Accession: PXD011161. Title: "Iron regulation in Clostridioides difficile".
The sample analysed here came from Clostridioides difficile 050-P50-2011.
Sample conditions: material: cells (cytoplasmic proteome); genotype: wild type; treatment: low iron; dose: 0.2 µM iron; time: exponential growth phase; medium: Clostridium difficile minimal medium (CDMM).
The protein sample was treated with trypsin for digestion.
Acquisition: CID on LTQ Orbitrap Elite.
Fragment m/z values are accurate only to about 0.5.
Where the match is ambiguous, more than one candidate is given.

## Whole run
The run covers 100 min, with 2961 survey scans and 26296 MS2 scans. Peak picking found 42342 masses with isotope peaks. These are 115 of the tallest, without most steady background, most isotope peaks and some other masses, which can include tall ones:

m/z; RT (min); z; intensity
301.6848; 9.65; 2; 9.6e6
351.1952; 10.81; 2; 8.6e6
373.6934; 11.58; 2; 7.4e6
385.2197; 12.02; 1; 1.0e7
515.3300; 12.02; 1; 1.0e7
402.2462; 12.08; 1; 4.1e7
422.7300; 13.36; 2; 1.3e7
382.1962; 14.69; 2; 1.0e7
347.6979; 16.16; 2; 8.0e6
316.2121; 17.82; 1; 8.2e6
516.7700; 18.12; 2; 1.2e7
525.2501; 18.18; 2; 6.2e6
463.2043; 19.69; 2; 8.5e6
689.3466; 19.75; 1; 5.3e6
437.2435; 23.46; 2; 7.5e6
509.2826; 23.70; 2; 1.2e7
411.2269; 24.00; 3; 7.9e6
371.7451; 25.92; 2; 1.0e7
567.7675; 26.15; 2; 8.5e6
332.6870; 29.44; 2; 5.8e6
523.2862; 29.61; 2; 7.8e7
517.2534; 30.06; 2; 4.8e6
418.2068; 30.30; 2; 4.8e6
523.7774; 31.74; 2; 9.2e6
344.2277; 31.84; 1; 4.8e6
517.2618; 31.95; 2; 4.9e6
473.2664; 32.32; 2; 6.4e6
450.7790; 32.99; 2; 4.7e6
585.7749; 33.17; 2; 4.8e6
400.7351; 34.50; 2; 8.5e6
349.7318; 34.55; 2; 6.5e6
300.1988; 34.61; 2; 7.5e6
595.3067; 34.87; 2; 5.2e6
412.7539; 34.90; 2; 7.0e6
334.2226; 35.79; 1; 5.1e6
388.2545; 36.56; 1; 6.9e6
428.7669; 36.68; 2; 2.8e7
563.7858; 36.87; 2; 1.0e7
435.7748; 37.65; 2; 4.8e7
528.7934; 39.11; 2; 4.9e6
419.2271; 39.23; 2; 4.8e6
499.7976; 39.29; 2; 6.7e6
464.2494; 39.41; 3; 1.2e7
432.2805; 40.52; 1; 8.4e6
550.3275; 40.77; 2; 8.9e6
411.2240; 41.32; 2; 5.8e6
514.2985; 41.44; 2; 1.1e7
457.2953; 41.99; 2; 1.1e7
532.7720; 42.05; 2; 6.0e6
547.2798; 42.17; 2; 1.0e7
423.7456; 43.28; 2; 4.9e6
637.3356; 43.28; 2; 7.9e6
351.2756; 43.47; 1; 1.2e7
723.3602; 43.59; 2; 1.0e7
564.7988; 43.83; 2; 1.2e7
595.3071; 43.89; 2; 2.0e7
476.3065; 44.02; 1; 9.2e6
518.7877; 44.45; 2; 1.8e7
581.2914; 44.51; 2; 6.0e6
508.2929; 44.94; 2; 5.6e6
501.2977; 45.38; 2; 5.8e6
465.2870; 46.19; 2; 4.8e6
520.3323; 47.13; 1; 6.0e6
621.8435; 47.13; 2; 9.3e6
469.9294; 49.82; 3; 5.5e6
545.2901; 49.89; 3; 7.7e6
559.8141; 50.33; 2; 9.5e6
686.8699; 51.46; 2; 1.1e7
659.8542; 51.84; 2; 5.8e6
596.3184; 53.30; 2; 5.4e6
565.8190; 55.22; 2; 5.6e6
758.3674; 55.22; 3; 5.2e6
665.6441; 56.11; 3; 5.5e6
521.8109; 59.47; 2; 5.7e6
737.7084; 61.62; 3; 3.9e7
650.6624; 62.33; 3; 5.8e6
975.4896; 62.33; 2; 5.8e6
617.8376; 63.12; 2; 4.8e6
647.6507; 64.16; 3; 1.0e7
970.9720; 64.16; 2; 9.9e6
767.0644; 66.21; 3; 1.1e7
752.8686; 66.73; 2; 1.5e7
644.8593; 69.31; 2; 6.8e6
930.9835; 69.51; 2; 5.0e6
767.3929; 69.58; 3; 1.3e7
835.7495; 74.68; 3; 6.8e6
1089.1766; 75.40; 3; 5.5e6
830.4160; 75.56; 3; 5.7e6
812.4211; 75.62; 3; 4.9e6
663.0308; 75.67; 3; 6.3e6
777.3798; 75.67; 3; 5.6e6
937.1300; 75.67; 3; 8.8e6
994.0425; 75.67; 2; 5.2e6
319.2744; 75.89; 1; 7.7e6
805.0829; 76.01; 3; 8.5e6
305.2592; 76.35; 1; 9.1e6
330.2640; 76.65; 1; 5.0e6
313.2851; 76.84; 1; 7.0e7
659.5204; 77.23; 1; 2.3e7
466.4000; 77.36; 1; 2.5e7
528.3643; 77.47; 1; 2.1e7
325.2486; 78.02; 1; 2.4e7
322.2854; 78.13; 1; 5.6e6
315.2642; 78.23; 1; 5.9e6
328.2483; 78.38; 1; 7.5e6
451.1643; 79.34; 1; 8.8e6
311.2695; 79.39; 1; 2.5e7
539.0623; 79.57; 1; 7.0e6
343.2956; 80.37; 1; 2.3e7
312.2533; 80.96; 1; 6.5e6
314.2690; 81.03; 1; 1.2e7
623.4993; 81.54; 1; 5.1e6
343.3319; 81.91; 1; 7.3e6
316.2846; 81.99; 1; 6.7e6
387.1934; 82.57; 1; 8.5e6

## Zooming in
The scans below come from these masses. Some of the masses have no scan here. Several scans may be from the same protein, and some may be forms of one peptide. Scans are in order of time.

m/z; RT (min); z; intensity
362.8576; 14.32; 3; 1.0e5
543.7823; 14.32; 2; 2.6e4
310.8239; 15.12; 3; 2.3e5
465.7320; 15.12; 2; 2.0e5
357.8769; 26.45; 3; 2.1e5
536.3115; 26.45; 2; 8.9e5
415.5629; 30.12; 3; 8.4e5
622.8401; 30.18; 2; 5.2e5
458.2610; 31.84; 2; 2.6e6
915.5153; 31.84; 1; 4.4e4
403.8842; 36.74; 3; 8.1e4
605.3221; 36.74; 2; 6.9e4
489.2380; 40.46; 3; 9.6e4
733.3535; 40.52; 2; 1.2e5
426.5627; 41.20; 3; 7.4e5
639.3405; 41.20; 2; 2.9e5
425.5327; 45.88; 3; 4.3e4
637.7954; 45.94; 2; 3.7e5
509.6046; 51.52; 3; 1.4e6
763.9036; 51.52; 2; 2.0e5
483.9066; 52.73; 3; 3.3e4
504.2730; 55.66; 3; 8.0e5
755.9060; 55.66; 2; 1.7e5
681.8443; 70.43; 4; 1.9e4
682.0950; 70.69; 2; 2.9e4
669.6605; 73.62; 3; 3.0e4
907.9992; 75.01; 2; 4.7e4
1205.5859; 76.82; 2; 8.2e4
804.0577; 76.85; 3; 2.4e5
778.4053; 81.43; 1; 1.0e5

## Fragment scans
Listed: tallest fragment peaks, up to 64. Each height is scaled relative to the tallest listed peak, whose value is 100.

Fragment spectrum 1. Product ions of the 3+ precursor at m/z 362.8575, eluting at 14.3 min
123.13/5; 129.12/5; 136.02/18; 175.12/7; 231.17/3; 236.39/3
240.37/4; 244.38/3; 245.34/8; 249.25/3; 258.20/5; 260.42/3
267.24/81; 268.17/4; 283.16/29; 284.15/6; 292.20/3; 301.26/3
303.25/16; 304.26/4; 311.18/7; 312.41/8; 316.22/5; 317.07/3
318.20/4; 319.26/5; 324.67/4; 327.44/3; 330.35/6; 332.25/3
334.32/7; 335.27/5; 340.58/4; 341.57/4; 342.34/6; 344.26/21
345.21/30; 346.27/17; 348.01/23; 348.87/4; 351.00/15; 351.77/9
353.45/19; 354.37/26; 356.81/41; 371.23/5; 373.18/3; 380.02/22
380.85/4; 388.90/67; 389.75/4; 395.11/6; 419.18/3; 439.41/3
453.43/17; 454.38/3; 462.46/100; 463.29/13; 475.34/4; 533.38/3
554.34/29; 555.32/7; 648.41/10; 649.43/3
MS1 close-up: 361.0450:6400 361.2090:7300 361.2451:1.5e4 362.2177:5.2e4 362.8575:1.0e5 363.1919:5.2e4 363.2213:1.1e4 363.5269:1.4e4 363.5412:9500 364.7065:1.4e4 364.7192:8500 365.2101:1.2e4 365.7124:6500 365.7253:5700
Peak labels:
| m/z | ion |
|---|---|
| 175.12 | y1 +R |
| 303.25 | y2 +K |
| 533.38 | y4 +TE |
| 267.24 | y4++ |
| 648.41 | y5 +D |
| 388.90 | y6++ +K |
| 462.46 | y7++ +F |
| 311.18 | b2 +YF |
| 439.41 | b3 +K |
| 554.34 | b4 +D |
| 453.43 | y7-H2O++ |
| 283.16 | a2 |
| 356.81 | p-H2O+++ |
| 136.02 | Y immonium |
| 555.32 | b4 isotope |
| 649.43 | y5 isotope |
Ranked matches:
- YFKDTEKR (firm)
Protein: Phosphoribosylformylglycinamidine synthase (purL, Q18CW3)

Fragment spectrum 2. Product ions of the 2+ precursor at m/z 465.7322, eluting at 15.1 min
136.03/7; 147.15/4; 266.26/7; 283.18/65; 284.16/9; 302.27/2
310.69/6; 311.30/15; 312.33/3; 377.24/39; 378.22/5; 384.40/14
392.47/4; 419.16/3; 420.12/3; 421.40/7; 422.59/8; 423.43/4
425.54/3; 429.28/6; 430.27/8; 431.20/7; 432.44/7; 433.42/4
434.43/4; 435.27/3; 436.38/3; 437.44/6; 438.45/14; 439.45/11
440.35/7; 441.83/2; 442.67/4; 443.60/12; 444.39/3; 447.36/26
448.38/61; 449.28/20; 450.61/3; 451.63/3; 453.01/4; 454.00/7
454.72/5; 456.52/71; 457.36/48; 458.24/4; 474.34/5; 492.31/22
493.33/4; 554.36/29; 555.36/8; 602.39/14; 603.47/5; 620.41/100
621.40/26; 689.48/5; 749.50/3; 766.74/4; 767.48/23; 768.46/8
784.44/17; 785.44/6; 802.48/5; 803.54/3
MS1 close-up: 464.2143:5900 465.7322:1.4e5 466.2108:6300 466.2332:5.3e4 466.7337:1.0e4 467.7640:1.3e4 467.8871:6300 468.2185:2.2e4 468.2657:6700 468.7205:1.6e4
Relative to scan 1, this peptide measures about 156.10 Da lighter. The peaks in common include scan 1's b2 and b4. Shifted by that mass, divided by the ion's charge: scan 1's y2 to 147.15 (y1 here), y4 to 377.24 (y3 here), y5 to 492.31 (y4 here), y7++ to 384.40 (y6++ here).
Peak labels:
| m/z | ion |
|---|---|
| 147.15 | y1 +K |
| 377.24 | y3 +TE |
| 492.31 | y4 +D |
| 620.41 | y5 +K |
| 767.48 | y6 +F |
| 384.40 | y6++ |
| 311.30 | b2 +YF |
| 554.36 | b4 +KD |
| 784.44 | b6 +TE |
| 474.34 | y4-H2O |
| 602.39 | y5-H2O |
| 749.50 | y6-H2O |
| 421.40 | b3-H2O |
| 283.18 | a2 |
| 456.52 | p-H2O++ |
| 378.22 | y3 isotope |
| 493.33 | y4 isotope |
| 555.36 | b4 isotope |
| 621.40 | y5 isotope |
| 768.46 | y6 isotope |
| 785.44 | b6 isotope |
Ranked matches:
- YFKDTEK (firm)
Protein: Phosphoribosylformylglycinamidine synthase (purL, Q18CW3)

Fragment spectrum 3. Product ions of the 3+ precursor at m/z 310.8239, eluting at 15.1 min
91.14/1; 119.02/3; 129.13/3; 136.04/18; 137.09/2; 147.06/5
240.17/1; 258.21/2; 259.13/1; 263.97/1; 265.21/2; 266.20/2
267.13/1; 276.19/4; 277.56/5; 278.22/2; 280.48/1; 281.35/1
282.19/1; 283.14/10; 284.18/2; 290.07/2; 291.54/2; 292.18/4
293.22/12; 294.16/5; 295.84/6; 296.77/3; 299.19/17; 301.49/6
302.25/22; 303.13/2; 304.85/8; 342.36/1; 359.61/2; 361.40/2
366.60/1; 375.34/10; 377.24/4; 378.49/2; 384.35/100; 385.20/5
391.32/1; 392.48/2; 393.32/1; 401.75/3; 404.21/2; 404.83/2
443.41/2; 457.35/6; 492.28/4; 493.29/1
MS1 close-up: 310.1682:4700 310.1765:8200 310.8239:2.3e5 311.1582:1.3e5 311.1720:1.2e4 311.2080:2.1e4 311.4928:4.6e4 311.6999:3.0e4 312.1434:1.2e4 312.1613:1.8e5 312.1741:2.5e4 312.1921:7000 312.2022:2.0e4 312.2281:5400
The same neutral mass as scan 2, at another charge and at about the same time. Shared peaks include scan 2's y1, y3, y4 and y6++.
Peak labels:
| m/z | ion |
|---|---|
| 147.06 | y1 +K |
| 276.19 | y2 +E |
| 377.24 | y3 +T |
| 492.28 | y4 +D |
| 384.35 | y6++ +FK |
| 129.13 | y1-H2O |
| 375.34 | y6-H2O++ |
| 293.22 | b2-H2O |
| 283.14 | a2 |
| 136.04 | Y immonium |
| 493.29 | y4 isotope |
Ranked matches:
- YFKDTEK (firm)
Protein: Phosphoribosylformylglycinamidine synthase (purL, Q18CW3)

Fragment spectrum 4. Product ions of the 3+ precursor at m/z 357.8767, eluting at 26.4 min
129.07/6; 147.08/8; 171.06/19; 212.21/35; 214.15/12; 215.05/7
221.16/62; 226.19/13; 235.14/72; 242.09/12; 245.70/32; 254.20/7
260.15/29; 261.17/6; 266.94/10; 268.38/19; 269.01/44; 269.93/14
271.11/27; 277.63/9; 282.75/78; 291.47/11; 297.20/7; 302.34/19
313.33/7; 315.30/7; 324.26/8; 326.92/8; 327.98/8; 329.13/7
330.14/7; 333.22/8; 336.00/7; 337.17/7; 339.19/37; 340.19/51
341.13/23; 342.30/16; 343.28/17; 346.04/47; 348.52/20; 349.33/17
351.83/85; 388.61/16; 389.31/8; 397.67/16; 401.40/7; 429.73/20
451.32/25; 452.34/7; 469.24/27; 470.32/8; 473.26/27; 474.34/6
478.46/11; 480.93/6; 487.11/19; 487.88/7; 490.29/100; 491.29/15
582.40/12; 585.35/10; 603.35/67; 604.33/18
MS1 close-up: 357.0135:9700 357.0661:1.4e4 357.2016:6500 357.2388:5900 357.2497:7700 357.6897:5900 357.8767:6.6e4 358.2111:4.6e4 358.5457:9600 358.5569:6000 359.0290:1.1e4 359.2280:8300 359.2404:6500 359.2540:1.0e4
Peak labels:
| m/z | ion |
|---|---|
| 147.08 | y1 +K |
| 260.15 | y2 +I |
| 389.31 | y3 +E |
| 490.29 | y4 +T |
| 245.70 | y4++ |
| 603.35 | y5 +I |
| 302.34 | y5++ |
| 401.40 | y7++ +PT |
| 271.11 | b2 +RN |
| 469.24 | b4 +PT |
| 235.14 | b4++ |
| 582.40 | b5 +I |
| 254.20 | b2-NH3 |
| 333.22 | b6-H2O++ |
| 340.19 | a3 |
| 351.83 | p-H2O+++ |
| 470.32 | b4 isotope |
| 491.29 | y4 isotope |
| 604.33 | y5 isotope |
Ranked matches:
- RNPTITEIK (firm)
Protein: Phosphoribosylformylglycinamidine synthase (purL, Q18CW3)

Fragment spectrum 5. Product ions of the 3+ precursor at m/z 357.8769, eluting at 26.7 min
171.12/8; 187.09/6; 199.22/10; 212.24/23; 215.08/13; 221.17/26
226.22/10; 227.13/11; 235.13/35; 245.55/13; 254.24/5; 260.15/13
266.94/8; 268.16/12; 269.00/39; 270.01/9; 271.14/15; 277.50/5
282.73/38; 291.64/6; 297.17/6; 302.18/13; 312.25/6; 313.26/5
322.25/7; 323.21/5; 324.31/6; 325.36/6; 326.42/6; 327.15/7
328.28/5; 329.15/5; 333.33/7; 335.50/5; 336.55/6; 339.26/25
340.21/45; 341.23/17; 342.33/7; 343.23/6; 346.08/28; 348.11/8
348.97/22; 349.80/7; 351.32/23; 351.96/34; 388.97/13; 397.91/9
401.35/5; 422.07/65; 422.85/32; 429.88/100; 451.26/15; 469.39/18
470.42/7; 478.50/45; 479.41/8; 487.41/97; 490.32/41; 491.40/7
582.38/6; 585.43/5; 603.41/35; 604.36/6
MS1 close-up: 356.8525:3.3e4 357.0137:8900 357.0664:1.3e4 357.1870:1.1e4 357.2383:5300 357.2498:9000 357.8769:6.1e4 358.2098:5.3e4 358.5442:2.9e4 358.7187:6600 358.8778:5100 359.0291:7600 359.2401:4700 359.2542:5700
The same precursor as scan 4 and at about the same time. Recurring here: that scan's b4, b4++, b5, y2, y4, y5, y5++ and y7++.
Peak labels:
| m/z | ion |
|---|---|
| 260.15 | y2 +IK |
| 490.32 | y4 +TE |
| 603.41 | y5 +I |
| 302.18 | y5++ |
| 401.35 | y7++ +PT |
| 271.14 | b2 +RN |
| 469.39 | b4 +PT |
| 235.13 | b4++ |
| 582.38 | b5 +I |
| 451.26 | b4-H2O |
| 226.22 | b4-H2O++ |
| 282.73 | b5-H2O++ |
| 397.91 | b7-H2O++ |
| 340.21 | a3 |
| 351.96 | p-H2O+++ |
| 470.42 | b4 isotope |
| 491.40 | y4 isotope |
| 604.36 | y5 isotope |
Ranked matches:
- RNPTITEIK (firm)
Protein: Phosphoribosylformylglycinamidine synthase (purL, Q18CW3)

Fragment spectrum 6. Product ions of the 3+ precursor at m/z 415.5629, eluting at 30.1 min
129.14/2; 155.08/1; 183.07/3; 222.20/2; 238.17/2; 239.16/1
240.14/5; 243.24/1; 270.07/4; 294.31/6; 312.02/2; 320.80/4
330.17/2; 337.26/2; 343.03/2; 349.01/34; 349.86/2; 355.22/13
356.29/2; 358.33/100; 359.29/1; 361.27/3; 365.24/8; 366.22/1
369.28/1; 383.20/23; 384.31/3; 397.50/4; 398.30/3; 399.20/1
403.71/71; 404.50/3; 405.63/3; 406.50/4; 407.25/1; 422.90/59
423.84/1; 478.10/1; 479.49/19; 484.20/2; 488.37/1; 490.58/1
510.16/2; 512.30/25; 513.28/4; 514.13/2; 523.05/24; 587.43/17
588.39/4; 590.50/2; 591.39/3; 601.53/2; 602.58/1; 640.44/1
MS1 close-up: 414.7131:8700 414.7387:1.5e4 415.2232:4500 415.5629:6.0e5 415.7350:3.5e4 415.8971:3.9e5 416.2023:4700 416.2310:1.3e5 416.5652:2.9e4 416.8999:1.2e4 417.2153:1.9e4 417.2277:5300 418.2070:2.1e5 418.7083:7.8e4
Peak labels:
| m/z | ion |
|---|---|
| 361.27 | y3 +TLK |
| 587.43 | y5 +PE |
| 294.31 | y5++ |
| 358.33 | y6++ +K |
| 422.90 | y7++ +E |
| 479.49 | y8++ +L |
| 523.05 | y9++ +S |
| 349.01 | y9+++ |
| 183.07 | b2-H2O |
| 270.07 | b3-H2O |
| 383.20 | b4-H2O |
| 512.30 | b5-H2O |
| 384.31 | b4-H2O isotope |
| 513.28 | b5-H2O isotope |
| 588.39 | y5 isotope |
Ranked matches:
- EASLEKPETLK (firm)
Protein: Phosphoribosylformylglycinamidine synthase (purL, Q18CW3)

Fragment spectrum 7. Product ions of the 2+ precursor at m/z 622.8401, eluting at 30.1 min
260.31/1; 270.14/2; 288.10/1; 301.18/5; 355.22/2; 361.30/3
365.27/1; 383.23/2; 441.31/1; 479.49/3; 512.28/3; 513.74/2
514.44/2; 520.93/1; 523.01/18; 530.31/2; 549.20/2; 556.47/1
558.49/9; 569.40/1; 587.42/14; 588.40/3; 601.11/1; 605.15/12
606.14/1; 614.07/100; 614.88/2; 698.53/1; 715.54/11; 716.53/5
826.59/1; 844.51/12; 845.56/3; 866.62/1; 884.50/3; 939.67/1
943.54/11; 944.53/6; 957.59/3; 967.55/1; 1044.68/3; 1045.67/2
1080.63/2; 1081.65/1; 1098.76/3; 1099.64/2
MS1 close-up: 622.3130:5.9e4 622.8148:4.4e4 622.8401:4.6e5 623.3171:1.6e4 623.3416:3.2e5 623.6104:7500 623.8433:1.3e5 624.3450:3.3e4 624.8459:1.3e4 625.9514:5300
The same neutral mass as scan 6, in a different charge state and at about the same time. Recurring here: that scan's y3, y5, y8++ and y9++.
Peak labels:
| m/z | ion |
|---|---|
| 361.30 | y3 +TLK |
| 587.42 | y5 +PE |
| 715.54 | y6 +K |
| 844.51 | y7 +E |
| 479.49 | y8++ +L |
| 1044.68 | y9 +S |
| 523.01 | y9++ |
| 558.49 | y10++ +A |
| 530.31 | b5 |
| 884.50 | b8 +KPE |
| 270.14 | b3-H2O |
| 383.23 | b4-H2O |
| 512.28 | b5-H2O |
| 614.07 | p-H2O++ |
| 588.40 | y5 isotope |
| 716.53 | y6 isotope |
| 845.56 | y7 isotope |
| 1045.67 | y9 isotope |
Ranked matches:
- EASLEKPETLK (firm)
Protein: Phosphoribosylformylglycinamidine synthase (purL, Q18CW3)

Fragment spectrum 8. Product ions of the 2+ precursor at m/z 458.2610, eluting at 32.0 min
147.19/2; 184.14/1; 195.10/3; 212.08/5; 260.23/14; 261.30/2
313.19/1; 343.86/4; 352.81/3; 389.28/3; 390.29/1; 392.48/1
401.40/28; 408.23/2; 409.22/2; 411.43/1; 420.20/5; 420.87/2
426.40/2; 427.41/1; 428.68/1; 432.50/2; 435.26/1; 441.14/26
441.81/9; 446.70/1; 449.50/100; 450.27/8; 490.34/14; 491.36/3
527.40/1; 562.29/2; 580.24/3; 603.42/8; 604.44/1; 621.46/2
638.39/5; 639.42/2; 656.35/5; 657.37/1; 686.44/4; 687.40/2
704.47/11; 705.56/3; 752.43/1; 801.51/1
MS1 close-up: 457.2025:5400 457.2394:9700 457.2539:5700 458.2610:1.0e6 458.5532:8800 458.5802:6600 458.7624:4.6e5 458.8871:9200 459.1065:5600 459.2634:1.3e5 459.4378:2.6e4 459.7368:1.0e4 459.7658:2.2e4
Compared with scan 4, the neutral mass is about 156.10 Da lighter. Recurring here: scan 4's y1, y2, y3, y4, y5 and y7++. Moved by the same mass: that scan's b5 to 426.40 (b4 here).
Peak labels:
| m/z | ion |
|---|---|
| 147.19 | y1 +K |
| 260.23 | y2 +I |
| 389.28 | y3 +E |
| 490.34 | y4 +T |
| 603.42 | y5 +I |
| 704.47 | y6 +T |
| 352.81 | y6++ |
| 401.40 | y7++ +P |
| 212.08 | b2 +NP |
| 426.40 | b4 +TI |
| 656.35 | b6 +TE |
| 686.44 | y6-H2O |
| 195.10 | b2-NH3 |
| 408.23 | b4-H2O |
| 638.39 | b6-H2O |
| 449.50 | p-H2O++ |
| 491.36 | y4 isotope |
| 604.44 | y5 isotope |
| 657.37 | b6 isotope |
| 705.56 | y6 isotope |
Ranked matches:
- NPTITEIK (firm)
Protein: Phosphoribosylformylglycinamidine synthase (purL, Q18CW3)

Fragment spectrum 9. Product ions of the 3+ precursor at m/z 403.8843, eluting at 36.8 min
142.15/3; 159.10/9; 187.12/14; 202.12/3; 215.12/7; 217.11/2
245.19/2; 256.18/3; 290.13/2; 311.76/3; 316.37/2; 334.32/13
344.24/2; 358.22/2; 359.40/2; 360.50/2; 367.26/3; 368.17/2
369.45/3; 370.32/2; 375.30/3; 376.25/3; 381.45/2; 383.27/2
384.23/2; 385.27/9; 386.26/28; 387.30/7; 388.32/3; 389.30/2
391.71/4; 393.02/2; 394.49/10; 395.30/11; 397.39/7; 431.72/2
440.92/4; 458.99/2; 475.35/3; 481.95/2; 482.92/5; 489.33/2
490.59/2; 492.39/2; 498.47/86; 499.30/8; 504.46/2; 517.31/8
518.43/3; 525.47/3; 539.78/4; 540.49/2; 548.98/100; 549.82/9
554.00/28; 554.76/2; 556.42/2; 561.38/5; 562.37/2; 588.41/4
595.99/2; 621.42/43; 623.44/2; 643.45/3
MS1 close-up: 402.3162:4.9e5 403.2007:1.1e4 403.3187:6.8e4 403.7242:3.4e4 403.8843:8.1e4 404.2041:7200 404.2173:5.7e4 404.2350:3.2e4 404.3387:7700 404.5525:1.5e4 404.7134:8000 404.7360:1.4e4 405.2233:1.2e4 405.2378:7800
Peak labels:
| m/z | ion |
|---|---|
| 475.35 | y4 |
| 311.76 | y5++ +F |
| 376.25 | y6++ +E |
| 498.47 | y8++ +DE |
| 548.98 | y9++ +T |
| 215.12 | b2 +IT |
| 187.12 | a2 |
Ranked matches:
- ITDEEFSKIK (firm)
Protein: Phosphoribosylformylglycinamidine synthase (purL, Q18CW3)

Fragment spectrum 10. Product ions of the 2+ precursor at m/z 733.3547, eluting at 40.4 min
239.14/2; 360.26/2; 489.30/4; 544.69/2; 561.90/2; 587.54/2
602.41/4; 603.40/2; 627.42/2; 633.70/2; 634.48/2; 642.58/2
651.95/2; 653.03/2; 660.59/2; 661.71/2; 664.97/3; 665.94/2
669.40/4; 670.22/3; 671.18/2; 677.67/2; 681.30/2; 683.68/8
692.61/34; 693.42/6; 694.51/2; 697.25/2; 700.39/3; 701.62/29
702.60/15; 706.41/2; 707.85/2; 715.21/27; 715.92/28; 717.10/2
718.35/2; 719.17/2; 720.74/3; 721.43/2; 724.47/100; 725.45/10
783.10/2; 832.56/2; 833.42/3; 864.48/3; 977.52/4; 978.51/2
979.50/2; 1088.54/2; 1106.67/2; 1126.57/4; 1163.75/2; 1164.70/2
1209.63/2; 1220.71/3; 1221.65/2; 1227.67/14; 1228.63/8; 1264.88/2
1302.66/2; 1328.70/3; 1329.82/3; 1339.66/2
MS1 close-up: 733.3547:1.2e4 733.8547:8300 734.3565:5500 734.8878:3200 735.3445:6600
Peak labels:
| m/z | ion |
|---|---|
| 360.26 | y3 +NVK |
| 489.30 | y4 +E |
| 602.41 | y5 +I |
| 832.56 | y7 +TE |
| 1126.57 | y9 +FM(ox) |
| 1227.67 | y10 +T |
| 1328.70 | y11 +T |
| 664.97 | y11++ |
| 864.48 | b7 |
| 977.52 | b8 +I |
| 1106.67 | b9 +E |
| 1220.71 | b10 +N |
| 1088.54 | b9-H2O |
| 1302.66 | b11-NH3 |
| 724.47 | p-H2O++ |
| 603.40 | y5 isotope |
| 978.51 | b8 isotope |
| 1221.65 | b10 isotope |
| 1228.63 | y10 isotope |
| 1329.82 | y11 isotope |
Ranked matches:
- HTTFM(ox)TEIENVK (firm)
Protein: Phosphoribosylformylglycinamidine synthase (purL, Q18CW3)

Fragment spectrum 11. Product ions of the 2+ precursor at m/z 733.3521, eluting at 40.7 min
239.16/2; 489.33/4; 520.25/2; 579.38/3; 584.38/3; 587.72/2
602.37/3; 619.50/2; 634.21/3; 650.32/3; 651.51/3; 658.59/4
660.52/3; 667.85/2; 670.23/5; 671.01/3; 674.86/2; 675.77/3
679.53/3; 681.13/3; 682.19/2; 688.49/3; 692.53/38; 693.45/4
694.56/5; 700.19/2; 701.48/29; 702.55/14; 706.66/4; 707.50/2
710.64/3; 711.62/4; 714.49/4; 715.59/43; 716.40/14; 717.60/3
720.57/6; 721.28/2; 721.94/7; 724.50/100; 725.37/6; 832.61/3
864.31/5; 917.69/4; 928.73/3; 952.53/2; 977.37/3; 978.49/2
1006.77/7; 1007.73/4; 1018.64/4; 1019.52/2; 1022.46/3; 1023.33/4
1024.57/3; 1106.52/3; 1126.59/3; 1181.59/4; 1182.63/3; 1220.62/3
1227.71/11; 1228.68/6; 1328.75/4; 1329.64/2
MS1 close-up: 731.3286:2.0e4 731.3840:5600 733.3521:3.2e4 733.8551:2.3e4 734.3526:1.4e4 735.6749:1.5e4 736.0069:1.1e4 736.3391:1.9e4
The same precursor as scan 10 and at about the same time. Recurring here: that scan's b9, b10, y4, y5, y7, y9, y10 and y11.
Peak labels:
| m/z | ion |
|---|---|
| 489.33 | y4 |
| 602.37 | y5 +I |
| 832.61 | y7 +TE |
| 1126.59 | y9 +FM(ox) |
| 1227.71 | y10 +T |
| 1328.75 | y11 +T |
| 239.16 | b2 +HT |
| 634.21 | b5 +TFM(ox) |
| 864.31 | b7 +TE |
| 977.37 | b8 +I |
| 1106.52 | b9 +E |
| 1220.62 | b10 +N |
| 584.38 | y5-H2O |
| 714.49 | y6-NH3 |
| 724.50 | p-H2O++ |
| 1228.68 | y10 isotope |
| 1329.64 | y11 isotope |
Ranked matches:
- HTTFM(ox)TEIENVK (firm)
Protein: Phosphoribosylformylglycinamidine synthase (purL, Q18CW3)

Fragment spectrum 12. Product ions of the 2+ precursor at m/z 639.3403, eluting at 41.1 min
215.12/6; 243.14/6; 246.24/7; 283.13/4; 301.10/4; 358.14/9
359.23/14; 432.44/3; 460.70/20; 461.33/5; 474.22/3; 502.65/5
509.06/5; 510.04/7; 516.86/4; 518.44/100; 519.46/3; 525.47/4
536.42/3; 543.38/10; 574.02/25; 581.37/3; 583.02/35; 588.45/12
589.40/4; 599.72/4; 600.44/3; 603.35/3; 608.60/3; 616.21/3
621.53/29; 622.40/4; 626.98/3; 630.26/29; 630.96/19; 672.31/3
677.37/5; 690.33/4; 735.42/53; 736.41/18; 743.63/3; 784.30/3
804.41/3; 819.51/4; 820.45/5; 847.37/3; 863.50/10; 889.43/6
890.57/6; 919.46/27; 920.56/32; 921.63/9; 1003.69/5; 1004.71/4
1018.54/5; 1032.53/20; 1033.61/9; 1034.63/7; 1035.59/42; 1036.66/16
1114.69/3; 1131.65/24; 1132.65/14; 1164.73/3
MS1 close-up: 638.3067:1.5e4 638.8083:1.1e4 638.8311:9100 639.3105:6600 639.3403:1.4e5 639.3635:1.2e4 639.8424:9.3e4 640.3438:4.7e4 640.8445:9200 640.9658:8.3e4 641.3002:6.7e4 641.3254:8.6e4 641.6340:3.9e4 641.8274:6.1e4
Peak labels:
| m/z | ion |
|---|---|
| 246.24 | y2 +VK |
| 359.23 | y3 +I |
| 474.22 | y4 +D |
| 588.45 | y5 +N |
| 735.42 | y6 +F |
| 863.50 | y7 +K |
| 432.44 | y7++ |
| 920.56 | y8 +G |
| 1035.59 | y9 +D |
| 518.44 | y9++ |
| 1164.73 | y10 +E |
| 583.02 | y10++ |
| 243.14 | b2 +IE |
| 358.14 | b3 +D |
| 543.38 | b5 +GK |
| 690.33 | b6 +F |
| 804.41 | b7 +N |
| 919.46 | b8 +D |
| 1032.53 | b9 +I |
| 1131.65 | b10 +V |
| 1018.54 | y9-NH3 |
| 574.02 | y10-H2O++ |
| 672.31 | b6-H2O |
| 215.12 | a2 |
| 460.70 | y8++ or b8++ |
| 630.26 | p-H2O++ |
| 589.40 | y5 isotope |
| 736.41 | y6 isotope |
| 921.63 | y8 isotope |
| 1033.61 | b9 isotope |
| 1036.66 | y9 isotope |
| 1132.65 | b10 isotope |
Ranked matches:
- IEDGKFNDIVK (firm)
Protein: Phosphoribosylformylglycinamidine synthase (purL, Q18CW3)

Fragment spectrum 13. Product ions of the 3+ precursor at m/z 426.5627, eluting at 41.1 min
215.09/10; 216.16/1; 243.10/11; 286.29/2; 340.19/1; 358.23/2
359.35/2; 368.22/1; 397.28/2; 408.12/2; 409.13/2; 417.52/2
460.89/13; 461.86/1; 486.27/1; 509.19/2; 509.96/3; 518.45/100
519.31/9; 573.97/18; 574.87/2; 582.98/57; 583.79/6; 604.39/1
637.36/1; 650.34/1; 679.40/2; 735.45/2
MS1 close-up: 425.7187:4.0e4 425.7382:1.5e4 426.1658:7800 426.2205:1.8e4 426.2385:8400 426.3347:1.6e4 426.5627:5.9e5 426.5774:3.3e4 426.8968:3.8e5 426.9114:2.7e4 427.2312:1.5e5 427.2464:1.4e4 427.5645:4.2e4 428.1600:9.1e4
The same neutral mass as scan 12, at another charge and at about the same time. Recurring here: that scan's b2, b3, y9++ and y10++.
Peak labels:
| m/z | ion |
|---|---|
| 518.45 | y9++ |
| 582.98 | y10++ +E |
| 243.10 | b2 +IE |
| 358.23 | b3 +D |
| 573.97 | y10-H2O++ |
| 215.09 | a2 |
Ranked matches:
- IEDGKFNDIVK (firm)
Protein: Phosphoribosylformylglycinamidine synthase (purL, Q18CW3)

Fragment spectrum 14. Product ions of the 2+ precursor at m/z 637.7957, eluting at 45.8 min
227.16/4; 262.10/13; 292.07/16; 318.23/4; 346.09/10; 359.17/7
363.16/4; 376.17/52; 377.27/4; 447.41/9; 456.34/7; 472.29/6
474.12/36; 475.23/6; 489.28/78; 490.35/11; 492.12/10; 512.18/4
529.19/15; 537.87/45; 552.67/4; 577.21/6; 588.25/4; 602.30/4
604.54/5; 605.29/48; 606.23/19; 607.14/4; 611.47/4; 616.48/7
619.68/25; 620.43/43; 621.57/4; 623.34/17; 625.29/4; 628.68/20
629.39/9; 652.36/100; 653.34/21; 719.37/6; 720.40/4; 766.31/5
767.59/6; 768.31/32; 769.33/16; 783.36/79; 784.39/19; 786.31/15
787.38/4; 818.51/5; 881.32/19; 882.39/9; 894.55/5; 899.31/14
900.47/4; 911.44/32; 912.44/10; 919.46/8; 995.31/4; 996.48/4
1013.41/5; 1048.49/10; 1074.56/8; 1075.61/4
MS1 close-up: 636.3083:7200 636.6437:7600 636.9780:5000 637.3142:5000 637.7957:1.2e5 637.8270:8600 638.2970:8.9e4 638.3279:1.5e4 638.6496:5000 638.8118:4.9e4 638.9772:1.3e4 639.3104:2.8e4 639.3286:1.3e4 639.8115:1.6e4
Peak labels:
| m/z | ion |
|---|---|
| 262.10 | y2 +SR |
| 376.17 | y3 +N |
| 489.28 | y4 +L |
| 652.36 | y5 +Y |
| 783.36 | y6 +M |
| 911.44 | y7 +Q |
| 456.34 | y7++ |
| 1074.56 | y8 +Y |
| 537.87 | y8++ |
| 492.12 | b4 |
| 623.34 | b5 +M |
| 786.31 | b6 +Y |
| 899.31 | b7 +L |
| 1013.41 | b8 +N |
| 359.17 | y3-NH3 |
| 472.29 | y4-NH3 |
| 766.31 | y6-NH3 |
| 447.41 | y7-H2O++ |
| 346.09 | b3-H2O |
| 474.12 | b4-H2O |
| 605.29 | b5-H2O |
| 768.31 | b6-H2O |
| 881.32 | b7-H2O |
| 996.48 | b8-NH3 |
| 628.68 | p-H2O++ |
| 377.27 | y3 isotope |
| 490.35 | y4 isotope |
| 653.34 | y5 isotope |
| 769.33 | b6-H2O isotope |
| 784.39 | y6 isotope |
| 787.38 | b6 isotope |
| 900.47 | b7 isotope |
| 912.44 | y7 isotope |
| 1075.61 | y8 isotope |
Ranked matches:
- EAYQMYLNSR (firm)
Protein: Phosphoribosylformylglycinamidine synthase (purL, Q18CW3)

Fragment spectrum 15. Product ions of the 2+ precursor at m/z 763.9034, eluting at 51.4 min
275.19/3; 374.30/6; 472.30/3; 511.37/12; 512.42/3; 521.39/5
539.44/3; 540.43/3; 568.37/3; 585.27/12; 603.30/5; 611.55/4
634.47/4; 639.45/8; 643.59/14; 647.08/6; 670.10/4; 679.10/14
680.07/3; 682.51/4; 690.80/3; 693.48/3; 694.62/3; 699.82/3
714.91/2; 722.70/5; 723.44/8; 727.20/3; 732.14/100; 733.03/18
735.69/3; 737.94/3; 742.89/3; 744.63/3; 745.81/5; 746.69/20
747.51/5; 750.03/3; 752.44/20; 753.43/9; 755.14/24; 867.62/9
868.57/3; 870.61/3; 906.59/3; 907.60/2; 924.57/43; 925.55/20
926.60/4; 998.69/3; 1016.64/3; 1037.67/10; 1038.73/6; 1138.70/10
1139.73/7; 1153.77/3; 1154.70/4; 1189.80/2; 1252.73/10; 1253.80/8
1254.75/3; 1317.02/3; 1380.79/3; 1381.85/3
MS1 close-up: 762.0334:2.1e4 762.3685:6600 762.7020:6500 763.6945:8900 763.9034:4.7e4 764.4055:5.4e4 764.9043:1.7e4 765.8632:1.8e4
Peak labels:
| m/z | ion |
|---|---|
| 275.19 | y2 +QK |
| 374.30 | y3 +V |
| 511.37 | y4 +H |
| 639.45 | y5 +Q |
| 752.44 | y6 +L |
| 867.62 | y7 +D |
| 924.57 | y8 +G |
| 1037.67 | y9 +L |
| 1138.70 | y10 +T |
| 643.59 | y11++ +M(ox) |
| 679.10 | y12++ +A |
| 603.30 | b6 |
| 1016.64 | b10 |
| 1153.77 | b11 +H |
| 1252.73 | b12 +V |
| 1380.79 | b13 +Q |
| 906.59 | y8-H2O |
| 472.30 | b5-H2O |
| 585.27 | b6-H2O |
| 870.61 | b9-H2O |
| 998.69 | b10-H2O |
| 755.14 | p-H2O++ |
| 512.42 | y4 isotope |
| 753.43 | y6 isotope |
| 868.57 | y7 isotope |
| 925.55 | y8 isotope |
| 1038.73 | y9 isotope |
| 1139.73 | y10 isotope |
| 1253.80 | b12 isotope |
| 1381.85 | b13 isotope |
Ranked matches:
- GLAM(ox)TLGDLQHVQK (firm)
Protein: Phosphoribosylformylglycinamidine synthase (purL, Q18CW3)

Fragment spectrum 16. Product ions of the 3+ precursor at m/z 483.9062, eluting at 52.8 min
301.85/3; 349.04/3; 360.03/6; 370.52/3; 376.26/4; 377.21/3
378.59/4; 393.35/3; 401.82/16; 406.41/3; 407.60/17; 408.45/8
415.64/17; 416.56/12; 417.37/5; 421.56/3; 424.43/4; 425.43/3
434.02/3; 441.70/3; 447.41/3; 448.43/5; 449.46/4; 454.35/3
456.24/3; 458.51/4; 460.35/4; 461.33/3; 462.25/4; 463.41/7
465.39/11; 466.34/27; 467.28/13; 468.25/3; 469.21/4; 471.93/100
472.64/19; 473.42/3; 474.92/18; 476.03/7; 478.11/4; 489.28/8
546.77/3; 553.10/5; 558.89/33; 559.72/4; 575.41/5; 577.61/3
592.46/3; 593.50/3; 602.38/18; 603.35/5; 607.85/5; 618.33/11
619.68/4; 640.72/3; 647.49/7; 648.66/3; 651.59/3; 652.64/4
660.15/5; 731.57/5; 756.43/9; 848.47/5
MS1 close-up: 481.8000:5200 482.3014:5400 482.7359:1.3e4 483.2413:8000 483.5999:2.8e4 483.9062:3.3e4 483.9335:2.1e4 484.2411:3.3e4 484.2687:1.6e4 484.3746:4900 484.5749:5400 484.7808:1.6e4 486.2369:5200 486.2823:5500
Relative to scan 11, the neutral mass is about 15.99 Da lighter. Recurring here: that scan's y4 and y5. Shifted by that mass: scan 11's b5 to 618.33, b7 to 848.47.
Peak labels:
| m/z | ion |
|---|---|
| 489.28 | y4 |
| 602.38 | y5 +I |
| 618.33 | b5 |
| 848.47 | b7 +TE |
| 469.21 | b4-H2O |
| 415.64 | b7-H2O++ |
| 603.35 | y5 isotope |
Ranked matches:
- HTTFMTEIENVK (good)
Protein: Phosphoribosylformylglycinamidine synthase (purL, Q18CW3)

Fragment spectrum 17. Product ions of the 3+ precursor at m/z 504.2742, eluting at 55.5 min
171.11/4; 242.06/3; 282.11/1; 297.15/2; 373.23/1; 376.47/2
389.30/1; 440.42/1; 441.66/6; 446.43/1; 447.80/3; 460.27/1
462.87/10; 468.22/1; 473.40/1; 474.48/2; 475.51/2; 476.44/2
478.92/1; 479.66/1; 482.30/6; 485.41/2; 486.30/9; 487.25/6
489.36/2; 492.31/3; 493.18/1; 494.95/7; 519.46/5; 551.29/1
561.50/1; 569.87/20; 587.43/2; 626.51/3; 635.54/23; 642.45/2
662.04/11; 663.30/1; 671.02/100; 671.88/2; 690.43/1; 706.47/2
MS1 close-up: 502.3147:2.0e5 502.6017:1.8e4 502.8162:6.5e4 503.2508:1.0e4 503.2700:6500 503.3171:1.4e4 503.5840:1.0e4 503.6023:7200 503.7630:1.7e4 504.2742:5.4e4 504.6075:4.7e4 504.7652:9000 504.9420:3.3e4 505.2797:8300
Against scan 15, the neutral mass is about 15.99 Da lighter. Moved by the same mass, divided by the ion's charge: scan 15's b6 to 587.43, y11++ to 635.54, y12++ to 671.02.
Peak labels:
| m/z | ion |
|---|---|
| 462.87 | y8++ |
| 519.46 | y9++ +L |
| 635.54 | y11++ +MT |
| 671.02 | y12++ +A |
| 447.80 | y12+++ |
| 485.41 | y13+++ +L |
| 171.11 | b2 +GL |
| 242.06 | b3 +A |
| 587.43 | b6 +MTL |
| 662.04 | y12-H2O++ |
Ranked matches:
- GLAMTLGDLQHVQK (good)
Protein: Phosphoribosylformylglycinamidine synthase (purL, Q18CW3)

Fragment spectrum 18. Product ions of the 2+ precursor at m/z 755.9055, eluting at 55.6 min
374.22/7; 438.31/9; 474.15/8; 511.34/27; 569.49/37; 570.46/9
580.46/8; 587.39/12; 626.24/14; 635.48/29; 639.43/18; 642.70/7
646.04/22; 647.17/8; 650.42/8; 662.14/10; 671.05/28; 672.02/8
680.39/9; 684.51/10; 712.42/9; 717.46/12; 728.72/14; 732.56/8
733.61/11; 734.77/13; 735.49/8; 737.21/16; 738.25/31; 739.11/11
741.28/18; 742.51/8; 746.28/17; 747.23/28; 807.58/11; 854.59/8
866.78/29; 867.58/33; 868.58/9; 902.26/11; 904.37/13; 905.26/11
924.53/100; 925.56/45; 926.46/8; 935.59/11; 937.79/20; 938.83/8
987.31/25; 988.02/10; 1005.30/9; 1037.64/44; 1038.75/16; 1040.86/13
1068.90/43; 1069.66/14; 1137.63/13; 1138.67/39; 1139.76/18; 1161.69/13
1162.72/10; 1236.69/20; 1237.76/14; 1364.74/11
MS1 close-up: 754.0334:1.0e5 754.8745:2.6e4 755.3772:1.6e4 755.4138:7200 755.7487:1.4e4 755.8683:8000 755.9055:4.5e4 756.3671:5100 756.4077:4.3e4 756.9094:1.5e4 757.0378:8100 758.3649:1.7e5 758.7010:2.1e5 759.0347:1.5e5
The same neutral mass as scan 17, in a different charge state and at about the same time. The peaks in common include that scan's b6, y11++ and y12++.
Peak labels:
| m/z | ion |
|---|---|
| 374.22 | y3 +VQK |
| 511.34 | y4 +H |
| 639.43 | y5 +Q |
| 867.58 | y7 +DL |
| 924.53 | y8 +G |
| 1037.64 | y9 +L |
| 1138.67 | y10 +T |
| 635.48 | y11++ +M |
| 671.05 | y12++ +A |
| 474.15 | b5 |
| 587.39 | b6 +L |
| 1137.63 | b11 |
| 1236.69 | b12 +V |
| 1364.74 | b13 +Q |
| 735.49 | y6-NH3 |
| 569.49 | b11++ or b6-H2O |
| 747.23 | p-H2O++ |
| 868.58 | y7 isotope |
| 925.56 | y8 isotope |
| 1038.75 | y9 isotope |
| 1139.76 | y10 isotope |
| 1237.76 | b12 isotope |
Ranked matches:
- GLAMTLGDLQHVQK (firm)
Protein: Phosphoribosylformylglycinamidine synthase (purL, Q18CW3)

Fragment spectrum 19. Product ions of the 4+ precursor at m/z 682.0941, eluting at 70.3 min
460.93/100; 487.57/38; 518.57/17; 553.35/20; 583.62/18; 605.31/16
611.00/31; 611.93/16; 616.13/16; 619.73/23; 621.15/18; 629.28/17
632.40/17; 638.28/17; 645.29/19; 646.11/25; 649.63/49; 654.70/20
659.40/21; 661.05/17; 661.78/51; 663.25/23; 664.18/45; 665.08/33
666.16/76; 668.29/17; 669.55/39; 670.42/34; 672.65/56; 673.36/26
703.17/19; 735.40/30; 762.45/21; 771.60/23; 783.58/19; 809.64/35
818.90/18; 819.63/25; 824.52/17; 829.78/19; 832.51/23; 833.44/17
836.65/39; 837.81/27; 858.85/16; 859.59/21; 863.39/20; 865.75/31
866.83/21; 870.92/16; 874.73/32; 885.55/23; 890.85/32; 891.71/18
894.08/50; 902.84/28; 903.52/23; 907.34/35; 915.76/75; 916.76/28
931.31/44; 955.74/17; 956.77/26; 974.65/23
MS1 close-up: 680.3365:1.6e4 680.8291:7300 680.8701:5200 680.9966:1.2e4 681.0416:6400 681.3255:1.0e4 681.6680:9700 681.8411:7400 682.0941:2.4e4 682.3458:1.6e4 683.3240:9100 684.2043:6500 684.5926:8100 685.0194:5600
Peak labels:
| m/z | ion |
|---|---|
| 874.73 | y15++ |
| 931.31 | y16++ +I |
| 611.00 | b10++ |
| 664.18 | y17+++ or b17+++ |
| 735.40 | y6 or b6 |
| 863.39 | y7 or y22+++ |
Ranked matches:
- HTTFM(ox)TEIENVKIEDGKFNDIVK selected as M+1 (good)
Protein: Phosphoribosylformylglycinamidine synthase (purL, Q18CW3)

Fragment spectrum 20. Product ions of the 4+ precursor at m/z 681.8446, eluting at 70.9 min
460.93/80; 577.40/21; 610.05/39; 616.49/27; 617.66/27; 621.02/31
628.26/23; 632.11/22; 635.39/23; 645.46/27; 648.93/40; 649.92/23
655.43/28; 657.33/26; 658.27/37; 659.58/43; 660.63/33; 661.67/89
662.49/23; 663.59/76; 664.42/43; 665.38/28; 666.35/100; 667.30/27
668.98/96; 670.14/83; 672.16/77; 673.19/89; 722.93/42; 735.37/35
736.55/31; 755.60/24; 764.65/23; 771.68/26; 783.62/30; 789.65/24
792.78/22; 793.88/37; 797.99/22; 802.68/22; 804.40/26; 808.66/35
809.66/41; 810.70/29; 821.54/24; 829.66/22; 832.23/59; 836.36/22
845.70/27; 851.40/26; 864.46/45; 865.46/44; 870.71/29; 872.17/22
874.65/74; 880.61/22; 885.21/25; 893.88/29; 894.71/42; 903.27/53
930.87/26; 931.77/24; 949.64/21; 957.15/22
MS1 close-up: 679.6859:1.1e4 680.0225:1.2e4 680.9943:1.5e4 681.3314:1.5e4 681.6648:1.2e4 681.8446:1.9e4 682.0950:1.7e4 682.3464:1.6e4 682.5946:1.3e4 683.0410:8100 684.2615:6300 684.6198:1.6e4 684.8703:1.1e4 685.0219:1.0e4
Peak labels:
| m/z | ion |
|---|---|
| 874.65 | y15++ |
| 864.46 | b7 |
| 845.70 | b14++ |
| 903.27 | b15++ +D |
| 735.37 | y6 or b6 |
Ranked matches:
- HTTFM(ox)TEIENVKIEDGKFNDIVK (firm)
Protein: Phosphoribosylformylglycinamidine synthase (purL, Q18CW3)

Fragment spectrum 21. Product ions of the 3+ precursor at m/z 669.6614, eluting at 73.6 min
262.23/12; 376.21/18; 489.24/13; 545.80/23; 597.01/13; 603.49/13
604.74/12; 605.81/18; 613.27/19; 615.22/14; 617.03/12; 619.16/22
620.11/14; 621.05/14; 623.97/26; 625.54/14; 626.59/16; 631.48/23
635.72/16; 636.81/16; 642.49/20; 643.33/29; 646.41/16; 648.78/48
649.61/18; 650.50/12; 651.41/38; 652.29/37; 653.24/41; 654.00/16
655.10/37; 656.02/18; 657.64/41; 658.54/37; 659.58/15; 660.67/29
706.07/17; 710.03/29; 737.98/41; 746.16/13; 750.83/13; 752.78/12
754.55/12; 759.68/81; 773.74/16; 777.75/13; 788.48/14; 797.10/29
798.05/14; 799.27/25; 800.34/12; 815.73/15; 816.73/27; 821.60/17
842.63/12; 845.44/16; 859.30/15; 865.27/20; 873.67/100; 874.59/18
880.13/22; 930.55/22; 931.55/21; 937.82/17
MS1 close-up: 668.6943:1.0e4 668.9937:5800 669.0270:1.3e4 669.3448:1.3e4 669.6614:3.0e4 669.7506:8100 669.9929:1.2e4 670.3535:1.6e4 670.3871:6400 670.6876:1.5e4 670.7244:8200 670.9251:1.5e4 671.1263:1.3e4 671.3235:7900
Peak labels:
| m/z | ion |
|---|---|
| 376.21 | y3 +NSR |
| 489.24 | y4 +L |
| 799.27 | y6 +M(ox)Y |
| 545.80 | y8++ +YQ |
| 710.03 | y11++ +KEA |
| 930.55 | y15++ |
| 604.74 | b10++ |
| 816.73 | b13++ +M(ox)YL |
| 262.23 | y2 or b2 |
| 759.68 | y12++ or b12++ |
| 873.67 | y14++ or b14++ |
| 800.34 | y6 isotope |
Ranked matches:
- FNDIVKEAYQM(ox)YLNSR (firm)
Protein: Phosphoribosylformylglycinamidine synthase (purL, Q18CW3)

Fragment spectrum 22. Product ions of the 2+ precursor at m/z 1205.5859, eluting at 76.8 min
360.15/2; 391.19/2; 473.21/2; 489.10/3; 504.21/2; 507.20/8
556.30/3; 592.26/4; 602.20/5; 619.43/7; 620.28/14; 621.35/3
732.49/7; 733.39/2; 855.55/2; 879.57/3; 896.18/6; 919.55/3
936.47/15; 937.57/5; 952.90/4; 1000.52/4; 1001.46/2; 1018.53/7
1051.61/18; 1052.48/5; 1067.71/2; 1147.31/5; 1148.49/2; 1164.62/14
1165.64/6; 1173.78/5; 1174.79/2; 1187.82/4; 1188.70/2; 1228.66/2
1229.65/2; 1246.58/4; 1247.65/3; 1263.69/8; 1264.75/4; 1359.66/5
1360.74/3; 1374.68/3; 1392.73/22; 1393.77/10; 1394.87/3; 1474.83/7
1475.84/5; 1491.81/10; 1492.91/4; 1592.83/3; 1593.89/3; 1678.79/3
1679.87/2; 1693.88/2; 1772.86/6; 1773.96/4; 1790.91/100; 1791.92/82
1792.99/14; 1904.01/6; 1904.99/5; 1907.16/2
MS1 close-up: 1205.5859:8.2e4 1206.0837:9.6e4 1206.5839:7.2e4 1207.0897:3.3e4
Peak labels:
| m/z | ion |
|---|---|
| 391.19 | y3 +DEK |
| 619.43 | y5 +DL |
| 732.49 | y6 +I |
| 879.57 | y7 +F |
| 936.47 | y8 +G |
| 1051.61 | y9 +D |
| 1164.62 | y10 +L |
| 1263.69 | y11 +V |
| 1392.73 | y12 +E |
| 1491.81 | y13 +V |
| 1592.83 | y14 +T |
| 1693.88 | y15 +T |
| 1790.91 | y16 +P |
| 896.18 | y16++ |
| 1904.01 | y17 +I |
| 1067.71 | y19++ +TE |
| 507.20 | b4 |
| 620.28 | b5 +I |
| 1018.53 | b9 |
| 1246.58 | b11 +EV |
| 1359.66 | b12 +L |
| 1678.79 | b15 +DGF |
| 1374.68 | y12-H2O |
| 1772.86 | y16-H2O |
| 360.15 | b3-H2O |
| 489.10 | b4-H2O |
| 602.20 | b5-H2O |
| 1000.52 | b9-H2O |
| 1228.66 | b11-H2O |
| 592.26 | a5 |
| 621.35 | b5 isotope |
| 733.39 | y6 isotope |
| 937.57 | y8 isotope |
| 1052.48 | y9 isotope |
| 1165.64 | y10 isotope |
| 1229.65 | b11-H2O isotope |
| 1247.65 | b11 isotope |
| 1264.75 | y11 isotope |
| 1360.74 | b12 isotope |
| 1393.77 | y12 isotope |
| 1492.91 | y13 isotope |
| 1593.89 | y14 isotope |
| 1679.87 | b15 isotope |
| 1904.99 | y17 isotope |
Ranked matches:
- M(ox)ETEIPTTVEVLDGFIDLDEK (firm)
Protein: Phosphoribosylformylglycinamidine synthase (purL, Q18CW3)

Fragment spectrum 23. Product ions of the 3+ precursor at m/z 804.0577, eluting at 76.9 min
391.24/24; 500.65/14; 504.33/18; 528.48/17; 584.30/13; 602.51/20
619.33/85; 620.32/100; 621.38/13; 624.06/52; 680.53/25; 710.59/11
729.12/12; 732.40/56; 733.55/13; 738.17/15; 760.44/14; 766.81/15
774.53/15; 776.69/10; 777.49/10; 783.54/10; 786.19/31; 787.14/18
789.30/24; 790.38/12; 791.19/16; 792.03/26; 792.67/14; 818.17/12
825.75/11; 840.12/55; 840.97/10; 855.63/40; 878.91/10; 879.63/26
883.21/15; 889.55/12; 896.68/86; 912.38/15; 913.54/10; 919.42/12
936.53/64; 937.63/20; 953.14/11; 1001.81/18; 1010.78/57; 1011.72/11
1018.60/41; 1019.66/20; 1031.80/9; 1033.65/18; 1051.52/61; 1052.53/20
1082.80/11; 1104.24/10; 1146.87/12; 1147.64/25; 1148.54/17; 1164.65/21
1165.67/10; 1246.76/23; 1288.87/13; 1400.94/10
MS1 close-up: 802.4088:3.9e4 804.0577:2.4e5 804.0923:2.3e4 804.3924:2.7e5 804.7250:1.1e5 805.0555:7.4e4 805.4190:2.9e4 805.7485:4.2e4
Same neutral mass as scan 22, at another charge and at about the same time. Recurring here: that scan's b9, y3, y5, y6, y7, y8, y9 and y10.
Peak labels:
| m/z | ion |
|---|---|
| 391.24 | y3 +DEK |
| 504.33 | y4 +L |
| 619.33 | y5 +D |
| 732.40 | y6 +I |
| 879.63 | y7 +F |
| 936.53 | y8 +G |
| 1051.52 | y9 +D |
| 1164.65 | y10 +L |
| 620.32 | b5 |
| 919.42 | b8 +PTT |
| 1018.60 | b9 +V |
| 624.06 | b11++ +EV |
| 680.53 | b12++ +L |
| 840.12 | b15++ +DGF |
| 896.68 | b16++ +I |
| 1010.78 | b18++ +DL |
| 729.12 | b13-H2O++ |
| 738.17 | b13++ or y13-NH3++ |
| 1147.64 | b10 or y10-NH3 |
| 1246.76 | b11 or y11-NH3 |
| 621.38 | b5 isotope |
| 733.55 | y6 isotope |
| 937.63 | y8 isotope |
| 1019.66 | b9 isotope |
| 1052.53 | y9 isotope |
| 1165.67 | y10 isotope |
Ranked matches:
- M(ox)ETEIPTTVEVLDGFIDLDEK (firm)
Protein: Phosphoribosylformylglycinamidine synthase (purL, Q18CW3)

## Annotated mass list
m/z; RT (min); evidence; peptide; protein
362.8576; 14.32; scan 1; YFKDTEKR; purL
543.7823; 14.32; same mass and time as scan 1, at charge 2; YFKDTEKR; purL
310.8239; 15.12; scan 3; YFKDTEK; purL
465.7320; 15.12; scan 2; YFKDTEK; purL
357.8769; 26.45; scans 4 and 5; RNPTITEIK; purL
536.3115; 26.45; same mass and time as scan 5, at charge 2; RNPTITEIK; purL
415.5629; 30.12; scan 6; EASLEKPETLK; purL
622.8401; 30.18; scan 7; EASLEKPETLK; purL
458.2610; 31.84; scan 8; NPTITEIK; purL
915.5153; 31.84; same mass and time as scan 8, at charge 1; NPTITEIK; purL
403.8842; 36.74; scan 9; ITDEEFSKIK; purL
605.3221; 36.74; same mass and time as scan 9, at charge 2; ITDEEFSKIK; purL
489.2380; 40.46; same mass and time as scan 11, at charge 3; HTTFM(ox)TEIENVK; purL
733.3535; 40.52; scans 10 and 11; HTTFM(ox)TEIENVK; purL
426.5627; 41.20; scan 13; IEDGKFNDIVK; purL
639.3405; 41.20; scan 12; IEDGKFNDIVK; purL
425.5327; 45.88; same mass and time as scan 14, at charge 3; EAYQMYLNSR; purL
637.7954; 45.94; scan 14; EAYQMYLNSR; purL
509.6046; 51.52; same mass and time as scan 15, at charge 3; GLAM(ox)TLGDLQHVQK; purL
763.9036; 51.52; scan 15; GLAM(ox)TLGDLQHVQK; purL
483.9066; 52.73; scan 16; HTTFMTEIENVK; purL
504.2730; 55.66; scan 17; GLAMTLGDLQHVQK; purL
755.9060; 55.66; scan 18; GLAMTLGDLQHVQK; purL
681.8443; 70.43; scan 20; HTTFM(ox)TEIENVKIEDGKFNDIVK; purL
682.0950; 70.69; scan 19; HTTFM(ox)TEIENVKIEDGKFNDIVK selected as M+1; purL
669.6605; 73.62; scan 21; FNDIVKEAYQM(ox)YLNSR; purL
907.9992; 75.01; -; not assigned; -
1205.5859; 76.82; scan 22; M(ox)ETEIPTTVEVLDGFIDLDEK; purL
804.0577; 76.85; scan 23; M(ox)ETEIPTTVEVLDGFIDLDEK; purL
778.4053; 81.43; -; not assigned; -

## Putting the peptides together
- Scans 1, 2, 3, 4, 5, 6, 7, 8, 9, 10, 11, 12, 13, 14, 15, 16, 17, 18, 19, 20, 21, 22 and 23: 13 peptides of Phosphoribosylformylglycinamidine synthase (purL, Q18CW3). These scans cover residues 134-143, 154-185, 195-224 and 236-268 of its 1268 residues.